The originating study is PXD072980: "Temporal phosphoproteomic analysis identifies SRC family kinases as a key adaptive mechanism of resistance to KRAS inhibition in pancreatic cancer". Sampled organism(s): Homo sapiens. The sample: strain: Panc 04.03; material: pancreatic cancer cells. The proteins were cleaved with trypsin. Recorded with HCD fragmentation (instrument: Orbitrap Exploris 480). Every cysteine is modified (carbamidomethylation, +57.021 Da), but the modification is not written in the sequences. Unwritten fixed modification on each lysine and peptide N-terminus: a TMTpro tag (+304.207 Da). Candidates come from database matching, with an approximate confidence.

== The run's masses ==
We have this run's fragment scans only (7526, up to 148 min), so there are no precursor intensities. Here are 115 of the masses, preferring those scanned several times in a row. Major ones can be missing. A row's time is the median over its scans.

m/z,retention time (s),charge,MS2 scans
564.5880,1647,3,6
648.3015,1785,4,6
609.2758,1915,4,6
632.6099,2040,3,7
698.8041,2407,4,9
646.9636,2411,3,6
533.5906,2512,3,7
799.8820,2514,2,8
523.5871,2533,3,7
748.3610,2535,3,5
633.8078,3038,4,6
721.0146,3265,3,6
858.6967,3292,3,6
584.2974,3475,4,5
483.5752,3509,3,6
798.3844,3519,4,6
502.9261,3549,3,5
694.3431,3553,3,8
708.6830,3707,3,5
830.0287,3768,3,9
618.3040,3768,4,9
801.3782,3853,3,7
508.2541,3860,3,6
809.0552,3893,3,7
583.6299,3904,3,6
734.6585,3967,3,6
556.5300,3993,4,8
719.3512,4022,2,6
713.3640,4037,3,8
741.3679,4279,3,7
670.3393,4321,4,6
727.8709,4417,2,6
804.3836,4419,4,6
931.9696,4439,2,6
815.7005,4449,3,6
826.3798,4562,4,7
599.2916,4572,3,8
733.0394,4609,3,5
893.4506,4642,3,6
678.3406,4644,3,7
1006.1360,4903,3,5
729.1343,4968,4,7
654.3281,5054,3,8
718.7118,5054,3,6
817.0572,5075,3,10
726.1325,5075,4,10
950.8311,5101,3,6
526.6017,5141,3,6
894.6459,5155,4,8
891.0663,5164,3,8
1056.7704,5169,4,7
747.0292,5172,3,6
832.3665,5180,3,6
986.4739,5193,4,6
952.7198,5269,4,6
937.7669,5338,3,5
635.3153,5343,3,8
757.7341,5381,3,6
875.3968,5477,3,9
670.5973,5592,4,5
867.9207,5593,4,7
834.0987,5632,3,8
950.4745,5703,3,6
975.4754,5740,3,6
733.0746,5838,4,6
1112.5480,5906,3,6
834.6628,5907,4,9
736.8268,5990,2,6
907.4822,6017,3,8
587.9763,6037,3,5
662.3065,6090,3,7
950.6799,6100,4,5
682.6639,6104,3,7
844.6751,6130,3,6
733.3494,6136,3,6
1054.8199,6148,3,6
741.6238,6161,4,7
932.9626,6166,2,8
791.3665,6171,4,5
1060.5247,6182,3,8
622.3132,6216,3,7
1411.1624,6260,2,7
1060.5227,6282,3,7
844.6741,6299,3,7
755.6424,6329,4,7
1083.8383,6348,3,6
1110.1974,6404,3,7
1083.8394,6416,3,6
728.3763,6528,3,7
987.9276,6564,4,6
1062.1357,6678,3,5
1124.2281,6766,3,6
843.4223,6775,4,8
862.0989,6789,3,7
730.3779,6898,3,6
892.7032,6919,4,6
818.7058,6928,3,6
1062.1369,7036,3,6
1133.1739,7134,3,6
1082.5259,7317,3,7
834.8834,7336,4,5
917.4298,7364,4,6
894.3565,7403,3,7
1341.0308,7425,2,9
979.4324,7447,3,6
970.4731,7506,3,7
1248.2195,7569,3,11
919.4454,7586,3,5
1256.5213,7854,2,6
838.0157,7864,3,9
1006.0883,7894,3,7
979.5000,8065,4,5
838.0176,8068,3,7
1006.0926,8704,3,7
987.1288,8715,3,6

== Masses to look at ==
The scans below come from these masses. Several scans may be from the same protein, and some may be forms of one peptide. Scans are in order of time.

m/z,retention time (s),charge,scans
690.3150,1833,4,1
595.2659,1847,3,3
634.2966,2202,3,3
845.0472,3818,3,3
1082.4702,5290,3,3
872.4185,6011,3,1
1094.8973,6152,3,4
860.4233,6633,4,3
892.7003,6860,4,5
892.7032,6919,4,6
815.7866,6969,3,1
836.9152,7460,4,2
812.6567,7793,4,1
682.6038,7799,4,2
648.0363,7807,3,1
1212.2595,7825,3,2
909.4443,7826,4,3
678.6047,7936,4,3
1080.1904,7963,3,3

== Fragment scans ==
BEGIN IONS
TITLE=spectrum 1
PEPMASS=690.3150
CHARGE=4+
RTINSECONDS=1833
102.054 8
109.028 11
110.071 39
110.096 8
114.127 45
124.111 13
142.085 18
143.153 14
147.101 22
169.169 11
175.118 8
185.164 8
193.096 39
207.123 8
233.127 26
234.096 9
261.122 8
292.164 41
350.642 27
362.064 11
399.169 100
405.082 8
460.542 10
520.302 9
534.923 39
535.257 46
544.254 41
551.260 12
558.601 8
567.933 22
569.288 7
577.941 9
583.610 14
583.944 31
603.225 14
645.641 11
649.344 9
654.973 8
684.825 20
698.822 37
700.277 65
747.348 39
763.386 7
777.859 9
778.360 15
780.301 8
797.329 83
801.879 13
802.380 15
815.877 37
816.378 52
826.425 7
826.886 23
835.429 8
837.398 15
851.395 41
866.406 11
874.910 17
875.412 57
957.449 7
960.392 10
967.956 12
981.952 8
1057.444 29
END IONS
Fragment assignments:
175.118 y1
603.225 y4
700.277 y5
350.642 y5^2
797.329 y6
399.169 y6^2
960.392 y7
1057.444 y8
520.302 b3
649.344 b4
763.386 b5
698.822 b10^2
747.348 b11^2
815.877 b12^2
544.254 b12^3
851.395 b13^2
567.933 b13^3
780.301 y6-NH3
233.127 internal-PY-CO
261.122 internal-PY
102.054 E immonium
110.071 H immonium
816.378 b12^2+i
Sequences that fit:
1. GTGENSTCREPHAPYPPGY(ph)QR [high, 99%]
Source protein: Protocadherin Fat 1 (FAT1, Q14517)

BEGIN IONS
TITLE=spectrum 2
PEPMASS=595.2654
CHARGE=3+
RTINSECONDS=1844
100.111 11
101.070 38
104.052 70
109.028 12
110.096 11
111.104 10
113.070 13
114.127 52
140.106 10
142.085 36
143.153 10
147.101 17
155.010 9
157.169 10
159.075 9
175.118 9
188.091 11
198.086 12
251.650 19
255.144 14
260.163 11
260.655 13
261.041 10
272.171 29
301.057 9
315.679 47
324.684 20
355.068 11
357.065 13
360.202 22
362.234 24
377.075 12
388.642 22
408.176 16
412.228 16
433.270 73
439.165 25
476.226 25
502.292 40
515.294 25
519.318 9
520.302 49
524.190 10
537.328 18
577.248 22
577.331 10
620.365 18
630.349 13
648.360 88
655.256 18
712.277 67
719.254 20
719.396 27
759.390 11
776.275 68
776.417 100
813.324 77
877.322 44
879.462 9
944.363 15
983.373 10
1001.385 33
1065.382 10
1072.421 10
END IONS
Fragment assignments:
175.118 y1
272.171 y2
476.226 y4
719.254 y5
776.275 y6
388.642 y6^2
877.322 y7
439.165 y7^2
1065.382 y9
362.234 b1
433.270 b2
520.302 b3
648.360 b4
719.396 b5
776.417 b6
255.144 y2-NH3
412.228 y4-CH4SO
655.256 y5-CH4SO
712.277 y6-CH4SO
813.324 y7-CH4SO
944.363 y8-CH4SO
1001.385 y9-CH4SO
524.190 y9-H2O^2
1072.421 y10-CH4SO
502.292 b3-H2O
630.349 b4-H2O
759.390 b6-NH3
620.365 a4
159.075 internal-AS
301.057 internal-GY(ph)
101.070 Q immonium
104.052 M immonium
Sequences that fit:
1. GASQAGMTGY(ph)GM(ox)PR [high, 99%]
Source protein: Transgelin-2 (TAGLN2, P37802) (or a close relative)

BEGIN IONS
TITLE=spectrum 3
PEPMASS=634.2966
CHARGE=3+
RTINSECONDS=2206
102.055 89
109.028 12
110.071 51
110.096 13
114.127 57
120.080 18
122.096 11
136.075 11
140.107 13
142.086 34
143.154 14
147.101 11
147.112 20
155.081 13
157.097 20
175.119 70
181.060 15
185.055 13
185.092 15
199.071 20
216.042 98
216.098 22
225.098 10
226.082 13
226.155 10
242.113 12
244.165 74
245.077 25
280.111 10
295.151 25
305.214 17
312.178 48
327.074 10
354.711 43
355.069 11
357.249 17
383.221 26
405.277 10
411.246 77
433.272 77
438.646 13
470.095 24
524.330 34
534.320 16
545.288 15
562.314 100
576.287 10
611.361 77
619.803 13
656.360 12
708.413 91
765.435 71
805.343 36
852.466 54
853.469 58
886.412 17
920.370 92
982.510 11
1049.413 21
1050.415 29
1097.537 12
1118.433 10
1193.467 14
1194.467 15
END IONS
Fragment assignments:
175.119 y1
312.178 y2
411.246 y3
524.330 y4
611.361 y5
708.413 y6
354.711 y6^2
765.435 y7
383.221 y7^2
852.466 y8
433.272 b1
562.314 b2
805.343 b3
920.370 b4
1049.413 b5
1193.467 b7
295.151 y2-NH3
545.288 b2-NH3
1118.433 b6-H2O
405.277 a1
534.320 a2
155.081 internal-GP
157.097 internal-PS-CO
185.092 internal-PS
242.113 internal-SGP
245.077 internal-DE
102.055 E immonium
110.071 H immonium
136.075 Y immonium
216.042 Y(ph) immonium
305.214 tag ion
853.469 y8+i
1194.467 b7+i
Sequences that fit:
1. QEY(ph)DESGPSIVHR [high, 99%]
Source protein: Actin, cytoplasmic 2 (ACTG1, P63261) (or a close relative)

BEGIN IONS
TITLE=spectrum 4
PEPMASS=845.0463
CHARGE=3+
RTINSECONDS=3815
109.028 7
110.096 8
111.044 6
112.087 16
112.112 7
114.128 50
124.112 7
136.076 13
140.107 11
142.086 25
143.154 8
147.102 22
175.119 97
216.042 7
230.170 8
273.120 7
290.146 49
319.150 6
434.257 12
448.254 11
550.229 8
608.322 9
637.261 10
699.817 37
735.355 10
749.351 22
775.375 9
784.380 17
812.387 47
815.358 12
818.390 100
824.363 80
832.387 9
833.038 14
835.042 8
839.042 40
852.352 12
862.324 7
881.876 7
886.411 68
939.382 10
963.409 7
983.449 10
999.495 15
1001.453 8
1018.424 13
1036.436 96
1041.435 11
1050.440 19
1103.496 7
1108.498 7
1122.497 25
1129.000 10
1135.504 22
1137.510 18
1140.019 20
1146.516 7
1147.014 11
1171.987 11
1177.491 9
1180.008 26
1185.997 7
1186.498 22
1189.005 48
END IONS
Fragment assignments:
175.119 y1
290.146 y2
550.229 y4
637.261 y5
852.352 y7
939.382 y8
1036.436 y9
1135.504 y10
824.363 y13^2
881.876 y14^2
963.409 y15^2
1050.440 y17^2
434.257 b1
608.322 b3
886.411 b5
999.495 b6
699.817 b8^2
749.351 b9^2
1122.497 b16^2
1180.008 b17^2
273.120 y2-NH3
1018.424 y9-H2O
815.358 y13-H2O^2
1041.435 y17-H2O^2
832.387 b11-H2O^2
983.449 b14-H2O^2
812.387 precursor-H3PO4^3
839.042 precursor-H2O^3
112.087 R-NH3 immonium
136.076 Y immonium
216.042 Y(ph) immonium
Sequences that fit:
1. ESSYDIY(ph)RVPSSQSMEDR [high, 99%]
Source protein: Tight junction protein ZO-3 (TJP3, O95049)

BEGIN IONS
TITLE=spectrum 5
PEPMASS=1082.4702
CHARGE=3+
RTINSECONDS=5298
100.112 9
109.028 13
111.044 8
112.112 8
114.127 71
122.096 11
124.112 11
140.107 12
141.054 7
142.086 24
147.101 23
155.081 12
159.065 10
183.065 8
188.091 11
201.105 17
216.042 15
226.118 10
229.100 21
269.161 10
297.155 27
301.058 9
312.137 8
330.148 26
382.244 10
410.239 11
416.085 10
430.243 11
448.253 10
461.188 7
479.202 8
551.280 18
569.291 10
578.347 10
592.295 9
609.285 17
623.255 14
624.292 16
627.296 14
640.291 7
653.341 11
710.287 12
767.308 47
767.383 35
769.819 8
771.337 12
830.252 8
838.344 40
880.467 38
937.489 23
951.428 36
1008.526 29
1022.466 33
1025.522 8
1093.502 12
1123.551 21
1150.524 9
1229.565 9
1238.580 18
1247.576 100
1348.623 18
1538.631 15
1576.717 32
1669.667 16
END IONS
Fragment assignments:
479.202 y4
623.255 y6
710.287 y7
767.308 y8
838.344 y9
951.428 y10
1022.466 y11
1093.502 y12
1150.524 y13
1247.576 y14
624.292 y14^2
1348.623 y15
1576.717 y17
653.341 b4
767.383 b5
880.467 b6
937.489 b7
1008.526 b8
1123.551 b9
1238.580 b10
1538.631 b12
1669.667 b13
461.188 y4-H2O
1229.565 y14-H2O
155.081 internal-PG
201.105 internal-MP-CO
226.118 internal-PGA
229.100 internal-MP
297.155 internal-PGAA
301.058 internal-GY(ph)
312.137 internal-PMT-H2O
330.148 internal-PMT
410.239 internal-PGAAL
416.085 internal-DGY(ph)
216.042 Y(ph) immonium
Sequences that fit:
1. SSSSNLGADDGY(ph)MPMTPGAALAGSGSGSCR [high, 99%]
Source protein: Insulin receptor substrate 2 (IRS2, Q9Y4H2)

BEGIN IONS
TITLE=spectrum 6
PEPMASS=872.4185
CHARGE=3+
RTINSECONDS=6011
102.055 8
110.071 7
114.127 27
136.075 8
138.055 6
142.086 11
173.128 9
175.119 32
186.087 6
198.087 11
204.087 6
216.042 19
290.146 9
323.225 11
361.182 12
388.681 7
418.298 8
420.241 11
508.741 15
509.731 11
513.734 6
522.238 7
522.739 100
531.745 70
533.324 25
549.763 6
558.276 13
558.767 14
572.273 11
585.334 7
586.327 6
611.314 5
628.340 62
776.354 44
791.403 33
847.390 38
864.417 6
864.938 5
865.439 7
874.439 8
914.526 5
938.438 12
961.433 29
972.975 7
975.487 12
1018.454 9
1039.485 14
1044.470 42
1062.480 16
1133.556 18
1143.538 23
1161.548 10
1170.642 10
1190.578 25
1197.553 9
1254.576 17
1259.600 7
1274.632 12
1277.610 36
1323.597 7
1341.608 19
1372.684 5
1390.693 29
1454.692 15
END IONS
Fragment assignments:
175.119 y1
290.146 y2
361.182 y3
628.340 y6
791.403 y7
938.438 y8
1039.485 y9
1197.553 y11
1254.576 y12
1341.608 y13
1454.692 y14
420.241 b1
533.324 b2
776.354 b3
847.390 b4
961.433 b5
1062.480 b6
1161.548 b7
1274.632 b8
611.314 y6-NH3
874.439 y8-CH4SO
975.487 y9-CH4SO
1190.578 y12-CH4SO
1277.610 y13-CH4SO
1323.597 y13-H2O
1390.693 y14-CH4SO
1044.470 b6-H2O
1143.538 b7-H2O
1133.556 a7
186.087 internal-AN
136.075 Y immonium
216.042 Y(ph) immonium
Sequences that fit:
1. DLY(ph)ANTVLSGGTTM(ox)YPGIADR [high, 99%]
Source protein: Actin, cytoplasmic 2 (ACTG1, P63261) (or a close relative)

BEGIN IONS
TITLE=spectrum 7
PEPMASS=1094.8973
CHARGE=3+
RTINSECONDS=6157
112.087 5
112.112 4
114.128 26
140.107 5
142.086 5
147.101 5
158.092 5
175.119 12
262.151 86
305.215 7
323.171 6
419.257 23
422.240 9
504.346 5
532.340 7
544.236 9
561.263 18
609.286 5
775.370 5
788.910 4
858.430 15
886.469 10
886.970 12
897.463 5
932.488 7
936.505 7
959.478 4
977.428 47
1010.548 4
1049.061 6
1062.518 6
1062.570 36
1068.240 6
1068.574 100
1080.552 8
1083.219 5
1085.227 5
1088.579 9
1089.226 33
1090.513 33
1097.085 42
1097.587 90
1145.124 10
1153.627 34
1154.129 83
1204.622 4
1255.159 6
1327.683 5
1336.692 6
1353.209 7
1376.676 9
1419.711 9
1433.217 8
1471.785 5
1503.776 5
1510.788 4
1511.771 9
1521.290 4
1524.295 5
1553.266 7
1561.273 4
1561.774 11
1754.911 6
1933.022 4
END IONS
Fragment assignments:
175.119 y1
262.151 y2
561.263 y5
858.430 y8
959.478 y9
1419.711 y13
886.469 y16^2
1097.085 y20^2
1153.627 y21^2
419.257 b1
532.340 b2
775.370 b3
977.428 b5
1090.513 b6
932.488 b13^2
158.092 y1-NH3
544.236 y5-NH3
1754.911 y16-NH3
1088.579 y20-NH3^2
1145.124 y21-NH3^2
1204.622 b18-NH3^2
1353.209 b21-NH3^2
504.346 a2
1062.518 a6
1089.226 precursor-NH3^3
323.171 internal-PPQ
422.240 internal-PPQV
112.087 R-NH3 immonium
305.215 tag ion
886.970 y16^2+i
1097.587 y20^2+i
1154.129 y21^2+i
Sequences that fit:
1. NIY(ph)SDIPPQVPVRPISYTPSIPSDSR [fairly high, 90%]
Source protein: Protocadherin Fat 1 (FAT1, Q14517)

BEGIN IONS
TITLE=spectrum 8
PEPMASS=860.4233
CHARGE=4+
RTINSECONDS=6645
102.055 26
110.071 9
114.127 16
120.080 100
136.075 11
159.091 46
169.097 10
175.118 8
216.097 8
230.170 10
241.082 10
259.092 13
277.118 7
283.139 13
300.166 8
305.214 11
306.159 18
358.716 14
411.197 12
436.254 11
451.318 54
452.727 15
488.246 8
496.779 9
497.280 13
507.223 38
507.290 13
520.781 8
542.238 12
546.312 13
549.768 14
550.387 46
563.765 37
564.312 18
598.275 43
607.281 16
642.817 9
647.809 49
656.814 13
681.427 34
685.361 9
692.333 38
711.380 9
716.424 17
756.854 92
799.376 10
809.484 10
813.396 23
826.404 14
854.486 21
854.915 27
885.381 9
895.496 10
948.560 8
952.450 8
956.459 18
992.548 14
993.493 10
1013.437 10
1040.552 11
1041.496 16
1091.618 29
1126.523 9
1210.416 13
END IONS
Fragment assignments:
451.318 y1
550.387 y2
681.427 y3
809.484 y4
1091.618 y7
546.312 y7^2
885.381 b4
1013.437 b5
507.223 b5^2
1126.523 b6
563.765 b6^2
607.281 b7^2
656.814 b8^2
692.333 b9^2
756.854 b10^2
813.396 b11^2
956.459 b14^2
598.275 b7-H2O^2
647.809 b8-H2O^2
854.915 b12-H2O^2
169.097 internal-PA
216.097 internal-TN
277.118 internal-FE
283.139 internal-PAN
411.197 internal-PANQ
542.238 internal-PANQM
102.055 E immonium
110.071 H immonium
120.080 F immonium
136.075 Y immonium
305.214 tag ion
Sequences that fit:
1. AY(ph)HEQLSVAEITNACFEPANQMVK [high, 99%]
Source protein: Tubulin alpha-1B chain (TUBA1B, P68363) (or a close relative)

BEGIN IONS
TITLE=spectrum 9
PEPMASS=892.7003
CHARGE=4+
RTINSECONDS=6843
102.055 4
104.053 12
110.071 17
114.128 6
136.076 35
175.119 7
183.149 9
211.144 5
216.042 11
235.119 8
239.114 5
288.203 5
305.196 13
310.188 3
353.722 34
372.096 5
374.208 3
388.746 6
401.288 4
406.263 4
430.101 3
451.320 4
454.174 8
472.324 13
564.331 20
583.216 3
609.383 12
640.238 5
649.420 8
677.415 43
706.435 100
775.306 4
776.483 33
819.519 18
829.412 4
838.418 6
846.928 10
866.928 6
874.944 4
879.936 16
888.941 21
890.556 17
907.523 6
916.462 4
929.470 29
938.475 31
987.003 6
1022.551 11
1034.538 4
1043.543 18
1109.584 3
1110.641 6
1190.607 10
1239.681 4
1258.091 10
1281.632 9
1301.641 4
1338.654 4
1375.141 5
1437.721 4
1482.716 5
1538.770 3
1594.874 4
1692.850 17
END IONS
Fragment assignments:
175.119 y1
288.203 y2
401.288 y3
472.324 y4
609.383 y5
305.196 y5^2
706.435 y6
353.722 y6^2
819.519 y7
890.556 y8
1110.641 y10
1239.681 y11
1482.716 y12
1692.850 y14
846.928 y14^2
406.263 b1
564.331 b3
677.415 b4
776.483 b5
907.523 b6
1022.551 b7
1109.584 b8
1281.632 b10
1338.654 b11
1437.721 b12
1538.770 b13
838.418 b14^2
888.941 b15^2
938.475 b16^2
987.003 b17^2
1043.543 b18^2
1258.091 b21^2
1375.141 b23^2
829.412 b14-H2O^2
879.936 b15-H2O^2
929.470 b16-H2O^2
1034.538 b18-H2O^2
649.420 a4
183.149 internal-PI-CO
211.144 internal-PI
235.119 internal-PH
239.114 internal-TH
430.101 internal-Y(ph)EG
454.174 internal-PIY(ph)
583.216 internal-PIY(ph)E
640.238 internal-PIY(ph)EG
102.055 E immonium
104.053 M immonium
110.071 H immonium
136.076 Y immonium
216.042 Y(ph) immonium
Sequences that fit:
1. TTGIVMDSGDGVTHTVPIY(ph)EGYALPHAILR [fairly high, 90%]
2. TTGIVMDSGDGVTHTVPIYEGY(ph)ALPHAILR [very low, 10%]
The peaks do not settle the modification site.
Source protein: Actin, cytoplasmic 2 (ACTG1, P63261) (or a close relative)

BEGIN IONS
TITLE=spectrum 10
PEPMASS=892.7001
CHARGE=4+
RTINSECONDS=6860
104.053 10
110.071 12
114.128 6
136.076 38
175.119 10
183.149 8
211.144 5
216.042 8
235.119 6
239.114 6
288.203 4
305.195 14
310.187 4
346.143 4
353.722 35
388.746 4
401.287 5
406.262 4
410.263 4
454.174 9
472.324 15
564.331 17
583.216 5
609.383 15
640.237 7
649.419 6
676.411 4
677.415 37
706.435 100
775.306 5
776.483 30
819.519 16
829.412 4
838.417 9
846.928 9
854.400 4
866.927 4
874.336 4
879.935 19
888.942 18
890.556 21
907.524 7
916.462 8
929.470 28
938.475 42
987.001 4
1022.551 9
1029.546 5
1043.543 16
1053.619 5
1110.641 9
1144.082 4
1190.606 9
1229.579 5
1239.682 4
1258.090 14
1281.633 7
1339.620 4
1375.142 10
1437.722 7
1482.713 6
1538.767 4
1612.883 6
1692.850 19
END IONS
Same precursor as scan 9 and at about the same time. The peaks in common include scan 9's y6^2, y7, y8, y10, y11, y12, y14 and y14^2.
Fragment assignments:
175.119 y1
288.203 y2
401.287 y3
472.324 y4
609.383 y5
305.195 y5^2
706.435 y6
353.722 y6^2
819.519 y7
410.263 y7^2
890.556 y8
1053.619 y9
1110.641 y10
1239.682 y11
1482.713 y12
1692.850 y14
846.928 y14^2
1144.082 y20^2
406.262 b1
564.331 b3
677.415 b4
776.483 b5
907.524 b6
1022.551 b7
1281.633 b10
1437.722 b12
1538.767 b13
838.417 b14^2
888.942 b15^2
938.475 b16^2
987.001 b17^2
1043.543 b18^2
1229.579 b20^2
1258.090 b21^2
1339.620 b22^2
1375.142 b23^2
829.412 b14-H2O^2
879.935 b15-H2O^2
929.470 b16-H2O^2
649.419 a4
183.149 internal-PI-CO
211.144 internal-PI
235.119 internal-PH
239.114 internal-TH
346.143 internal-VMD
454.174 internal-PIY(ph)
583.216 internal-PIY(ph)E
640.237 internal-PIY(ph)EG
104.053 M immonium
110.071 H immonium
136.076 Y immonium
216.042 Y(ph) immonium
Sequences that fit:
1. TTGIVMDSGDGVTHTVPIY(ph)EGYALPHAILR [high, 99%]
Source protein: Actin, cytoplasmic 2 (ACTG1, P63261) (or a close relative)

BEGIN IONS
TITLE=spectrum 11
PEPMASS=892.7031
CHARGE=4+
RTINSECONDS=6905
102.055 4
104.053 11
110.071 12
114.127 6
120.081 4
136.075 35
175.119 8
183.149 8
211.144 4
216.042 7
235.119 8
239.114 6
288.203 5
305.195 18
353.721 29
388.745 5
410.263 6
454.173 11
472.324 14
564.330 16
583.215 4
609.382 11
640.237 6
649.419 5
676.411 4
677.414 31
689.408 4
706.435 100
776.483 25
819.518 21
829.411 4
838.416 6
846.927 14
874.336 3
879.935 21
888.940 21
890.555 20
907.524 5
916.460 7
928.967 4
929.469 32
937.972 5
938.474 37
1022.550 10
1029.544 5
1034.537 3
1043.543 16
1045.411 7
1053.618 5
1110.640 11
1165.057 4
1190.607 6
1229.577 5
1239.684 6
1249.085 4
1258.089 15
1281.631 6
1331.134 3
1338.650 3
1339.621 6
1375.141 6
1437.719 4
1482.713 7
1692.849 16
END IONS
Same precursor as scan 9. The peaks in common include scan 9's y6^2, y7, y8, y10, y11, y12, y14 and y14^2.
Fragment assignments:
175.119 y1
288.203 y2
472.324 y4
609.382 y5
305.195 y5^2
706.435 y6
353.721 y6^2
819.518 y7
410.263 y7^2
890.555 y8
1053.618 y9
1110.640 y10
1239.684 y11
1482.713 y12
1692.849 y14
846.927 y14^2
1331.134 y24^2
564.330 b3
677.414 b4
776.483 b5
907.524 b6
1022.550 b7
1281.631 b10
1338.650 b11
1437.719 b12
838.416 b14^2
888.940 b15^2
938.474 b16^2
1043.543 b18^2
1165.057 b19^2
1229.577 b20^2
1258.089 b21^2
1339.621 b22^2
1375.141 b23^2
689.408 y6-NH3
937.972 y16-H2O^2
829.411 b14-H2O^2
879.935 b15-H2O^2
929.469 b16-H2O^2
1034.537 b18-H2O^2
1249.085 b21-H2O^2
649.419 a4
183.149 internal-PI-CO
211.144 internal-PI
235.119 internal-PH
239.114 internal-TH
454.173 internal-PIY(ph)
583.215 internal-PIY(ph)E
640.237 internal-PIY(ph)EG
102.055 E immonium
104.053 M immonium
110.071 H immonium
136.075 Y immonium
216.042 Y(ph) immonium
Sequences that fit:
1. TTGIVMDSGDGVTHTVPIY(ph)EGYALPHAILR [high, 99%]
Source protein: Actin, cytoplasmic 2 (ACTG1, P63261) (or a close relative)

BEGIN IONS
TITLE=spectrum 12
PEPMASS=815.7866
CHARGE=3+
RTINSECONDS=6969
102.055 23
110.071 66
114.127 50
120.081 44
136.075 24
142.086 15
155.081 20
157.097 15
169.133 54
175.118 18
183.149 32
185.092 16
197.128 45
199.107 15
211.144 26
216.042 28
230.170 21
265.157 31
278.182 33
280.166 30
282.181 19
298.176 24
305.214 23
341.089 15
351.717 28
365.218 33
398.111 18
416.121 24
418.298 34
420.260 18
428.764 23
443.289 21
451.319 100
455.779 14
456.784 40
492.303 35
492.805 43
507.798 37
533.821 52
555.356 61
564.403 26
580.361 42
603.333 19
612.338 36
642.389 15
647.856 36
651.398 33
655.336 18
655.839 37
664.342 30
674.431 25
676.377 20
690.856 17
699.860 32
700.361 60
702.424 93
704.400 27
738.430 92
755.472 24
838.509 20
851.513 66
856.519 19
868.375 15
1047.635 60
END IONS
Fragment assignments:
451.319 y1
580.361 y2
651.398 y3
738.430 y4
851.513 y5
1047.635 y7
418.298 b1
555.356 b2
278.182 b2^2
702.424 b3
351.717 b3^2
456.784 b5^2
492.303 b6^2
664.342 b8^2
699.860 b9^2
533.821 b7-H2O^2
655.336 b8-H2O^2
690.856 b9-H2O^2
674.431 a3
169.133 internal-PV-CO
183.149 internal-PL-CO
197.128 internal-PV
211.144 internal-PL
282.181 internal-PLA
398.111 internal-ATY(ph)-H2O
416.121 internal-ATY(ph)
102.055 E immonium
110.071 H immonium
120.081 F immonium
136.075 Y immonium
216.042 Y(ph) immonium
305.214 tag ion
Sequences that fit:
1. IHFPLATY(ph)APVISAEK [medium, 75%]
2. IHFPLAT(ph)YAPVISAEK [very low, 25%]
The peaks do not settle the modification site.
Source protein: Tubulin alpha-1B chain (TUBA1B, P68363) (or a close relative)

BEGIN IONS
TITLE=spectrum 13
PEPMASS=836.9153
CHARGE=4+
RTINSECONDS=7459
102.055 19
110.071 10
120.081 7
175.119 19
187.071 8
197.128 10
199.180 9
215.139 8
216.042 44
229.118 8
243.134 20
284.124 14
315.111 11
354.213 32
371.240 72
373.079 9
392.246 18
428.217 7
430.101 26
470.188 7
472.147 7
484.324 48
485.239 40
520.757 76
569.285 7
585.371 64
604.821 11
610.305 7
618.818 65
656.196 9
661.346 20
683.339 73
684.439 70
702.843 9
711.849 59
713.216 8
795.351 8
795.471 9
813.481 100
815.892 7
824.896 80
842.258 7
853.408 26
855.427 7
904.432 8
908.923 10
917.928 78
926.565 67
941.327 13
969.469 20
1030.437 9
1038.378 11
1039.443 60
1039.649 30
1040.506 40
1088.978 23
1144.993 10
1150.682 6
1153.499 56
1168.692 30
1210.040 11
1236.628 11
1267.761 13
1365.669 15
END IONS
Fragment assignments:
175.119 y1
371.240 y3
484.324 y4
585.371 y5
684.439 y6
813.481 y7
926.565 y8
1039.649 y9
1168.692 y10
1267.761 y11
392.246 b1
661.346 b4
855.427 b6
428.217 b6^2
969.469 b7
485.239 b7^2
1040.506 b8
520.757 b8^2
569.285 b9^2
1236.628 b10
618.818 b10^2
1365.669 b11
683.339 b11^2
711.849 b12^2
824.896 b14^2
853.408 b15^2
917.928 b16^2
1039.443 b17^2
1088.978 b18^2
1153.499 b19^2
1210.040 b20^2
354.213 y3-NH3
795.471 y7-H2O
1150.682 y10-H2O
610.305 b10-NH3^2
702.843 b12-H2O^2
815.892 b14-H2O^2
908.923 b16-H2O^2
1030.437 b17-H2O^2
1144.993 b19-NH3^2
187.071 internal-EG
197.128 internal-PV
215.139 internal-TL
229.118 internal-VE
243.134 internal-EL
284.124 internal-EGP
373.079 internal-EY(ph)
430.101 internal-GEY(ph)
472.147 internal-EY(ph)V
656.196 internal-PEGEY(ph)
102.055 E immonium
110.071 H immonium
216.042 Y(ph) immonium
Sequences that fit:
1. SPGDGHNAPVEGPEGEY(ph)VELLEVTLPVR [high, 99%]
Source protein: Rho guanine nucleotide exchange factor 40 (ARHGEF40, Q8TER5)

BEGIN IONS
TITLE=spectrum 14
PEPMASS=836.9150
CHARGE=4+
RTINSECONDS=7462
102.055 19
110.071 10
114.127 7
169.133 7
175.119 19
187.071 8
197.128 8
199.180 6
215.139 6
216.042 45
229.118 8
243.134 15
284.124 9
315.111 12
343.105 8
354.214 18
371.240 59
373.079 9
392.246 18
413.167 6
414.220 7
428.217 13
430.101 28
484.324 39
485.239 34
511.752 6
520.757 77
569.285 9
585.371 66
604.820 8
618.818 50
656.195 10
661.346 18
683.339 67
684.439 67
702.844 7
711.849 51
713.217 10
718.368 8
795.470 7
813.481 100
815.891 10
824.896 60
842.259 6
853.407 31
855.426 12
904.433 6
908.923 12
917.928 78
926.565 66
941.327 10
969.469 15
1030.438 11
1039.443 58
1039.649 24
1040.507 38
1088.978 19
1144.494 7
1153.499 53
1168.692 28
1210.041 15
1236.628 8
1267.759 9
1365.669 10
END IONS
Same precursor as scan 13 and at about the same time. Shared peaks include that scan's y4, y5, y6, y7, y8, y9, y10 and y11.
Fragment assignments:
175.119 y1
371.240 y3
484.324 y4
585.371 y5
684.439 y6
813.481 y7
926.565 y8
1039.649 y9
1168.692 y10
1267.759 y11
392.246 b1
661.346 b4
718.368 b5
855.426 b6
428.217 b6^2
969.469 b7
485.239 b7^2
1040.507 b8
520.757 b8^2
569.285 b9^2
1236.628 b10
618.818 b10^2
1365.669 b11
683.339 b11^2
711.849 b12^2
824.896 b14^2
853.407 b15^2
917.928 b16^2
1039.443 b17^2
1088.978 b18^2
1153.499 b19^2
1210.041 b20^2
354.214 y3-NH3
795.470 y7-H2O
511.752 b8-H2O^2
702.844 b12-H2O^2
815.891 b14-H2O^2
908.923 b16-H2O^2
1030.438 b17-H2O^2
1144.494 b19-H2O^2
169.133 internal-PV-CO
187.071 internal-EG
197.128 internal-PV
215.139 internal-TL
229.118 internal-VE
243.134 internal-EL
284.124 internal-EGP
315.111 internal-Y(ph)V-CO
343.105 internal-Y(ph)V
373.079 internal-EY(ph)
413.167 internal-EGPE
430.101 internal-GEY(ph)
656.195 internal-PEGEY(ph)
102.055 E immonium
110.071 H immonium
216.042 Y(ph) immonium
Sequences that fit:
1. SPGDGHNAPVEGPEGEY(ph)VELLEVTLPVR [high, 99%]
Source protein: Rho guanine nucleotide exchange factor 40 (ARHGEF40, Q8TER5)

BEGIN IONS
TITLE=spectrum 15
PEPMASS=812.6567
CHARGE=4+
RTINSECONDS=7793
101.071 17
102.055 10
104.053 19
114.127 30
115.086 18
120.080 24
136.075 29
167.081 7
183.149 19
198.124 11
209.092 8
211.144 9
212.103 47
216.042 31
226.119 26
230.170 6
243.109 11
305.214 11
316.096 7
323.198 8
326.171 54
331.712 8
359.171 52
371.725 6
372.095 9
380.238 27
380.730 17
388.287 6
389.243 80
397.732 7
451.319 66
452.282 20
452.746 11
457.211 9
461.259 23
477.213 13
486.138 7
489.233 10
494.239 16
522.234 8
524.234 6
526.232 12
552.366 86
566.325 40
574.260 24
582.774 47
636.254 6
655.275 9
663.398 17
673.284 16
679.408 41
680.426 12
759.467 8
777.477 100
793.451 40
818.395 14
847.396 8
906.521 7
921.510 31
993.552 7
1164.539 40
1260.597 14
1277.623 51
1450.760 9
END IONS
Fragment assignments:
451.319 y1
552.366 y2
680.426 y3
777.477 y4
389.243 y4^2
906.521 y5
993.552 y6
452.282 b1
566.325 b2
679.408 b3
793.451 b4
921.510 b5
1164.539 b6
1277.623 b7
663.398 y3-NH3
331.712 y3-H2O^2
759.467 y4-H2O
380.238 y4-H2O^2
380.730 y4-NH3^2
1260.597 b7-NH3
183.149 internal-LP-CO
198.124 internal-PQ-CO
211.144 internal-LP
212.103 internal-PN
226.119 internal-PQ
243.109 internal-NQ
326.171 internal-PLD
359.171 internal-PNF
372.095 internal-QY(ph)
457.211 internal-PLDM
486.138 internal-NQY(ph)
489.233 internal-YPLD
522.234 internal-PNFY
673.284 internal-PLDMSE
101.071 Q immonium
102.055 E immonium
104.053 M immonium
120.080 F immonium
136.075 Y immonium
216.042 Y(ph) immonium
305.214 tag ion
Sequences that fit:
1. FNLNQY(ph)LPNFYPLDMSEPQTK [high, 99%]
Source protein: Protocadherin Fat 1 (FAT1, Q14517)

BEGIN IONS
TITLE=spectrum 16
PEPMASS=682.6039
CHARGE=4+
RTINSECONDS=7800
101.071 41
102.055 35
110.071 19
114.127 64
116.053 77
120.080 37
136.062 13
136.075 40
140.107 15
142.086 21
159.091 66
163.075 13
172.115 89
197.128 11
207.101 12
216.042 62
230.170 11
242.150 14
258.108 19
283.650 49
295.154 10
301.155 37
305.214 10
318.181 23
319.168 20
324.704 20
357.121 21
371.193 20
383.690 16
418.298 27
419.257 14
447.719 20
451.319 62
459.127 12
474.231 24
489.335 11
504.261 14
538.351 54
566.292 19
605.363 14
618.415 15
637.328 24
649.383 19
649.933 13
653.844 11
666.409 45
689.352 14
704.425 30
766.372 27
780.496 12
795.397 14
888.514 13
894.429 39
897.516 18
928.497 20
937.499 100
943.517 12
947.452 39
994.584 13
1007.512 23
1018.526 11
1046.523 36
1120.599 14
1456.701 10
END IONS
Fragment assignments:
451.319 y1
538.351 y2
666.409 y3
994.584 y6
419.257 b1
566.292 b2
637.328 b3
766.372 b4
894.429 b5
1007.512 b6
1120.599 b7
649.383 y3-NH3
324.704 y3-H2O^2
795.397 y10-H2O^2
943.517 b6-CH4SO
371.193 internal-EQI
459.127 internal-Y(ph)SQ
101.071 Q immonium
102.055 E immonium
136.075 Y immonium
216.042 Y(ph) immonium
305.214 tag ion
Sequences that fit:
1. NM(ox)AEQIIQEIY(ph)SQIQSK [high, 98%]
Source protein: Transketolase (TKT, P29401)

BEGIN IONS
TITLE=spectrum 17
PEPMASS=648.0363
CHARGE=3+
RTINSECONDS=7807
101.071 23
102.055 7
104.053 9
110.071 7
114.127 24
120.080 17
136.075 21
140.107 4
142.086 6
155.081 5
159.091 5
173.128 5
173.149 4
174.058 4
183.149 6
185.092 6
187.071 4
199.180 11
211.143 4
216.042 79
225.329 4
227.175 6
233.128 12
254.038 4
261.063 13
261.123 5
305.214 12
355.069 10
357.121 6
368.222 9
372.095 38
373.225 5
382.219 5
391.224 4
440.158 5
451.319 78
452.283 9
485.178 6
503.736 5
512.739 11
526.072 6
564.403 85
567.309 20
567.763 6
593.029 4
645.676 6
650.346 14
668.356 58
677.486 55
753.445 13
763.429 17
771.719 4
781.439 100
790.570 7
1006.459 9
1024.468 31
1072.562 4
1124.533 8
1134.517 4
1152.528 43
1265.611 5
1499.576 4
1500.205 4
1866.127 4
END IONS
Fragment assignments:
451.319 y1
564.403 y2
677.486 y3
790.570 y4
452.283 b1
567.309 b2
668.356 b3
781.439 b4
1024.468 b5
1152.528 b6
1265.611 b7
650.346 b3-H2O
763.429 b4-H2O
1006.459 b5-H2O
1134.517 b6-H2O
753.445 a4
1124.533 a6
199.180 internal-IL-CO
227.175 internal-IL
357.121 internal-IY(ph)
372.095 internal-Y(ph)Q
485.178 internal-IY(ph)Q
101.071 Q immonium
120.080 F immonium
136.075 Y immonium
216.042 Y(ph) immonium
305.214 tag ion
Sequences that fit:
1. FDTIY(ph)QILLK [high, 99%]
Source protein: E3 ubiquitin/ISG15 ligase TRIM25 (TRIM25, Q14258)

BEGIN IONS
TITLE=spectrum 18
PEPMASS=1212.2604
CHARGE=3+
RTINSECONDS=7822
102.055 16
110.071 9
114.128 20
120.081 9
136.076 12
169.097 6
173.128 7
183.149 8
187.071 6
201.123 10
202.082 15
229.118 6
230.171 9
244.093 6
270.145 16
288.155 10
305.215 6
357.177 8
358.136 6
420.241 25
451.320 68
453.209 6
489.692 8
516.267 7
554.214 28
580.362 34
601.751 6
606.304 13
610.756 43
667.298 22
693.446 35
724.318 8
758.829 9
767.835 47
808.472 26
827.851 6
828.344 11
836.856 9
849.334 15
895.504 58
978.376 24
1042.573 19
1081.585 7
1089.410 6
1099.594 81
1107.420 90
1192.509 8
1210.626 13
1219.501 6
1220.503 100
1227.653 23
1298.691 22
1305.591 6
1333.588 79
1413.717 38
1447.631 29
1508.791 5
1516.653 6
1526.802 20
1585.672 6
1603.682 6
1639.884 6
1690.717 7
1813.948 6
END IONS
Fragment assignments:
451.320 y1
580.362 y2
693.446 y3
808.472 y4
895.504 y5
1042.573 y6
1099.594 y7
1227.653 y8
1298.691 y9
1413.717 y10
1526.802 y11
1639.884 y12
1813.948 y14
420.241 b1
606.304 b3
849.334 b4
978.376 b5
1107.420 b6
1220.503 b7
1333.588 b8
1447.631 b9
1081.585 y7-H2O
1210.626 y8-NH3
1508.791 y11-H2O
1089.410 b6-H2O
1516.653 b10-H2O
1603.682 b11-H2O
1690.717 b12-H2O
1192.509 a7
1305.591 a8
173.128 internal-SI-CO
187.071 internal-GE
201.123 internal-SI
202.082 internal-NS
229.118 internal-LD
270.145 internal-SSI-H2O
288.155 internal-SSI
102.055 E immonium
120.081 F immonium
136.076 Y immonium
305.215 tag ion
Sequences that fit:
1. DGEY(ph)EELLNSSSISSLLDAQGFSDLEK [high, 99%]
Source protein: Liprin-beta-1 (PPFIBP1, Q86W92)

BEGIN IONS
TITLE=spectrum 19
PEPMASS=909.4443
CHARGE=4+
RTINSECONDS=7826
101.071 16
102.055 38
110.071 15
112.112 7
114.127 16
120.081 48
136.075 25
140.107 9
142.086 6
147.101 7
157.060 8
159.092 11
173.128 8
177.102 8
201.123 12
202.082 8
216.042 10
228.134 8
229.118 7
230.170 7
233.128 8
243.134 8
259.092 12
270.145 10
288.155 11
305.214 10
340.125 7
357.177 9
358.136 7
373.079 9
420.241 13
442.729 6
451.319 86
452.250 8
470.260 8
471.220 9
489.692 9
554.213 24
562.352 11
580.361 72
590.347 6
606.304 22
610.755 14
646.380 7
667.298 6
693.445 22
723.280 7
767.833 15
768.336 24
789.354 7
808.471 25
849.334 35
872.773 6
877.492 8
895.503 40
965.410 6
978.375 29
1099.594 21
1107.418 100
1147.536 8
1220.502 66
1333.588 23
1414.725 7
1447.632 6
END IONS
Same neutral mass as scan 18, at another charge and at about the same time. Recurring here: scan 18's b8, b9, y1, y2, y3, y4, y5 and y7.
Fragment assignments:
451.319 y1
580.361 y2
693.445 y3
808.471 y4
895.503 y5
1099.594 y7
420.241 b1
606.304 b3
849.334 b4
978.375 b5
1107.418 b6
1220.502 b7
1333.588 b8
1447.632 b9
562.352 y2-H2O
877.492 y5-H2O
173.128 internal-SI-CO
201.123 internal-SI
202.082 internal-NS
228.134 internal-LN
229.118 internal-LD
243.134 internal-EL
259.092 internal-EE
270.145 internal-SSI-H2O
288.155 internal-SSI
373.079 internal-EY(ph)
470.260 internal-ELLN
101.071 Q immonium
102.055 E immonium
120.081 F immonium
136.075 Y immonium
216.042 Y(ph) immonium
305.214 tag ion
Sequences that fit:
1. DGEY(ph)EELLNSSSISSLLDAQGFSDLEK [high, 99%]
Source protein: Liprin-beta-1 (PPFIBP1, Q86W92)

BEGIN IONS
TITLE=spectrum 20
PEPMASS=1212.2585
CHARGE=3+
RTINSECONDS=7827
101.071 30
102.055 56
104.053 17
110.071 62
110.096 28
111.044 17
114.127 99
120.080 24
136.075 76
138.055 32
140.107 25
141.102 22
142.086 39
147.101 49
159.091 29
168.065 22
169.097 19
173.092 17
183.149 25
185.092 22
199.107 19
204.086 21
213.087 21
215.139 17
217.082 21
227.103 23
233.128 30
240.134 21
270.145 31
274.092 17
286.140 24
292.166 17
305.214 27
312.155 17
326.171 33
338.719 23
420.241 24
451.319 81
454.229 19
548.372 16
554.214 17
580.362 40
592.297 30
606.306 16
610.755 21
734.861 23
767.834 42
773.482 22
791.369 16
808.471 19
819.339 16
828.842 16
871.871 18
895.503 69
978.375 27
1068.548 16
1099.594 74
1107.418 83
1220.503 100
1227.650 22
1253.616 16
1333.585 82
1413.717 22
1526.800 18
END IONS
The same neutral mass as scan 19, in a different charge state and at about the same time. The peaks in common include that scan's b6, b7, b8, y1, y2, y4, y5 and y7.
Fragment assignments:
451.319 y1
580.362 y2
808.471 y4
895.503 y5
1099.594 y7
1227.650 y8
1413.717 y10
1526.800 y11
420.241 b1
606.306 b3
978.375 b5
1107.418 b6
1220.503 b7
1333.585 b8
101.071 Q immonium
102.055 E immonium
120.080 F immonium
136.075 Y immonium
305.214 tag ion
Sequences that fit:
1. DGEY(ph)EELLNSSSISSLLDAQGFSDLEK [high, 99%]
Source protein: Liprin-beta-1 (PPFIBP1, Q86W92)

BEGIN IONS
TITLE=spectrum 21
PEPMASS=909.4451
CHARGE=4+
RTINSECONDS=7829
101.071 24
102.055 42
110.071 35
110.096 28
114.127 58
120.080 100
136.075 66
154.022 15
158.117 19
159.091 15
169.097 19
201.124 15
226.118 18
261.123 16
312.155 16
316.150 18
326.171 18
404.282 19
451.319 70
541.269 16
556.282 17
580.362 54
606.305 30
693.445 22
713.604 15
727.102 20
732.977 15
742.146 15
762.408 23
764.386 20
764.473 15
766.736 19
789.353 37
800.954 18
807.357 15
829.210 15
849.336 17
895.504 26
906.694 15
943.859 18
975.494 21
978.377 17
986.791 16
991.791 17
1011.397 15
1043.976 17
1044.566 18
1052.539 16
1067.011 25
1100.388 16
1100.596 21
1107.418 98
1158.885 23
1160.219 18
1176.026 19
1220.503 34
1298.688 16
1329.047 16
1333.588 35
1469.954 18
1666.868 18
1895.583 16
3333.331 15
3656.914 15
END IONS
The same neutral mass as scan 20, at another charge and at about the same time. Recurring here: scan 20's b3, b5, b6, b7, b8, y1, y2 and y5.
Fragment assignments:
451.319 y1
580.362 y2
693.445 y3
895.504 y5
1298.688 y9
606.305 b3
849.336 b4
978.377 b5
1107.418 b6
1220.503 b7
1333.588 b8
316.150 internal-SDL
101.071 Q immonium
102.055 E immonium
120.080 F immonium
136.075 Y immonium
Sequences that fit:
1. DGEY(ph)EELLNSSSISSLLDAQGFSDLEK [fairly high, 90%]
Source protein: Liprin-beta-1 (PPFIBP1, Q86W92)

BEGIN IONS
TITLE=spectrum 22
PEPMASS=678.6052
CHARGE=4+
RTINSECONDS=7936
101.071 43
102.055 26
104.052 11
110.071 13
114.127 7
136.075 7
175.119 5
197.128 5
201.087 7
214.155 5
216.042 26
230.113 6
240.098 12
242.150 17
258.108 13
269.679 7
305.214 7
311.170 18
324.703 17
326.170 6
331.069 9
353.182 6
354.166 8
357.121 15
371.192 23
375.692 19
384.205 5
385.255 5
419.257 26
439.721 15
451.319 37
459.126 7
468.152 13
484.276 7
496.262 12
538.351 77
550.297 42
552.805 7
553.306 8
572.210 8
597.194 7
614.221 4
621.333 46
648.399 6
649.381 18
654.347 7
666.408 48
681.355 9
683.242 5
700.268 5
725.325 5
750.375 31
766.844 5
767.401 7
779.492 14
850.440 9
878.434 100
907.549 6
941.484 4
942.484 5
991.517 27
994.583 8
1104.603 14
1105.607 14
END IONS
Against scan 16, the neutral mass is about 15.99 Da lighter. Recurring here: that scan's b1, y1, y2, y3 and y6. Shifted by that mass: scan 16's b2 to 550.297, b3 to 621.333, b4 to 750.375, b5 to 878.434, b6 to 991.517.
Fragment assignments:
451.319 y1
538.351 y2
269.679 y2^2
666.408 y3
779.492 y4
907.549 y5
994.583 y6
419.257 b1
550.297 b2
621.333 b3
750.375 b4
878.434 b5
991.517 b6
1104.603 b7
648.399 y3-H2O
649.381 y3-NH3
324.703 y3-H2O^2
850.440 a5
201.087 internal-AE
214.155 internal-QI-CO
230.113 internal-EQ-CO
240.098 internal-EQ-H2O
242.150 internal-QI
258.108 internal-EQ
331.069 internal-Y(ph)S
353.182 internal-EQI-H2O
357.121 internal-IY(ph)
371.192 internal-EQI
459.126 internal-Y(ph)SQ
484.276 internal-EQII
572.210 internal-IY(ph)SQ
614.221 internal-QEIY(ph)
101.071 Q immonium
102.055 E immonium
104.052 M immonium
136.075 Y immonium
216.042 Y(ph) immonium
305.214 tag ion
1105.607 b7+i
Sequences that fit:
1. NMAEQIIQEIY(ph)SQIQSK [fairly high, 95%]
Source protein: Transketolase (TKT, P29401)

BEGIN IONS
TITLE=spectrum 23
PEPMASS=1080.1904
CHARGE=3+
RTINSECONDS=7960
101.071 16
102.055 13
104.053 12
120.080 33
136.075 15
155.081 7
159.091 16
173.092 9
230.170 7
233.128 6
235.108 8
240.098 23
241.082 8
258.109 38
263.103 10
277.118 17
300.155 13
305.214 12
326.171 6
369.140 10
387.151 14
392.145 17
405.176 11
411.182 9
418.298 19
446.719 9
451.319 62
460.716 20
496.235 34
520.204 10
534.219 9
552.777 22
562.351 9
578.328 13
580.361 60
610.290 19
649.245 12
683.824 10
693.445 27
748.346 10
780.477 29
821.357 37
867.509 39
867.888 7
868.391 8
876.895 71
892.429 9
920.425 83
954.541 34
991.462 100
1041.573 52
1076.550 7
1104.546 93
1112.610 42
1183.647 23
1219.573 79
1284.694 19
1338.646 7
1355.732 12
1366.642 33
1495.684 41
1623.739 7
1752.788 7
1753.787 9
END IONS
Fragment assignments:
451.319 y1
580.361 y2
693.445 y3
780.477 y4
867.509 y5
954.541 y6
1041.573 y7
1112.610 y8
1183.647 y9
1284.694 y10
1355.732 y11
418.298 b1
578.328 b2
821.357 b3
920.425 b4
991.462 b5
1104.546 b6
1219.573 b7
1366.642 b8
1495.684 b9
1623.739 b10
1752.788 b11
562.351 y2-H2O
892.429 a4
1076.550 a6
1338.646 a8
155.081 internal-AT-H2O
173.092 internal-AT
235.108 internal-DF-CO
240.098 internal-EQ-H2O
258.109 internal-EQ
263.103 internal-DF
277.118 internal-FE
300.155 internal-ALD
369.140 internal-EQE-H2O
387.151 internal-EQE
392.145 internal-DFE
405.176 internal-FEQ
520.204 internal-DFEQ
534.219 internal-FEQE
101.071 Q immonium
102.055 E immonium
104.053 M immonium
120.080 F immonium
136.075 Y immonium
305.214 tag ion
1753.787 b11+i
Sequences that fit:
1. LCY(ph)VALDFEQEMATAASSSSLEK [high, 99%]
Source protein: Actin, cytoplasmic 2 (ACTG1, P63261) (or a close relative)

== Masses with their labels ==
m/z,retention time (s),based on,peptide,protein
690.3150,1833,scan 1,GTGENSTCREPHAPYPPGY(ph)QR,FAT1
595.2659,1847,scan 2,GASQAGMTGY(ph)GM(ox)PR,TAGLN2 (or a close relative)
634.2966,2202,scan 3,QEY(ph)DESGPSIVHR,ACTG1 (or a close relative)
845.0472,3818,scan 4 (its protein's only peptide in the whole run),ESSYDIY(ph)RVPSSQSMEDR,TJP3 (rests on one peptide)
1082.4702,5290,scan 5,SSSSNLGADDGY(ph)MPMTPGAALAGSGSGSCR,IRS2
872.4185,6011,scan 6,DLY(ph)ANTVLSGGTTM(ox)YPGIADR,ACTG1 (or a close relative)
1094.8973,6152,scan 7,NIY(ph)SDIPPQVPVRPISYTPSIPSDSR,FAT1
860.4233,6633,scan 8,AY(ph)HEQLSVAEITNACFEPANQMVK,TUBA1B (or a close relative)
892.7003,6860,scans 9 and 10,TTGIVMDSGDGVTHTVPIY(ph)EGYALPHAILR,ACTG1 (or a close relative)
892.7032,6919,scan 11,TTGIVMDSGDGVTHTVPIY(ph)EGYALPHAILR,ACTG1 (or a close relative)
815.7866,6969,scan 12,IHFPLATY(ph)APVISAEK (site uncertain),TUBA1B (or a close relative)
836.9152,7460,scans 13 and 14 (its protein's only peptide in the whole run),SPGDGHNAPVEGPEGEY(ph)VELLEVTLPVR,ARHGEF40 (rests on one peptide)
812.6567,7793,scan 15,FNLNQY(ph)LPNFYPLDMSEPQTK,FAT1
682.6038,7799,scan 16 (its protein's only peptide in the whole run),NM(ox)AEQIIQEIY(ph)SQIQSK,TKT (rests on one peptide)
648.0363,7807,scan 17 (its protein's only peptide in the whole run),FDTIY(ph)QILLK,TRIM25 (rests on one peptide)
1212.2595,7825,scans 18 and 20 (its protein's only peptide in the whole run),DGEY(ph)EELLNSSSISSLLDAQGFSDLEK,PPFIBP1 (rests on one peptide)
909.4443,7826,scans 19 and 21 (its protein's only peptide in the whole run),DGEY(ph)EELLNSSSISSLLDAQGFSDLEK,PPFIBP1 (rests on one peptide)
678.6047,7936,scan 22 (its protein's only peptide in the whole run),NMAEQIIQEIY(ph)SQIQSK,TKT (rests on one peptide)
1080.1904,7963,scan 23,LCY(ph)VALDFEQEMATAASSSSLEK,ACTG1 (or a close relative)

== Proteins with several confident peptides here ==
- Scans 1, 7 and 15: 3 peptides of Protocadherin Fat 1 (FAT1, Q14517). These scans cover residues 4240-4265 and 4484-4525 of its 4588 residues.
- Scans 3, 6, 9, 10, 11 and 23: 4 peptides of Actin, cytoplasmic 2 (ACTG1, P63261). These scans cover residues 148-177, 216-238, 292-312 and 360-372 of its 375 residues. Each could also come from a close relative.
- Scans 8 and 12: 2 peptides of Tubulin alpha-1B chain (TUBA1B, P68363). These scans cover residues 265-304 of its 451 residues. Each could also come from a close relative.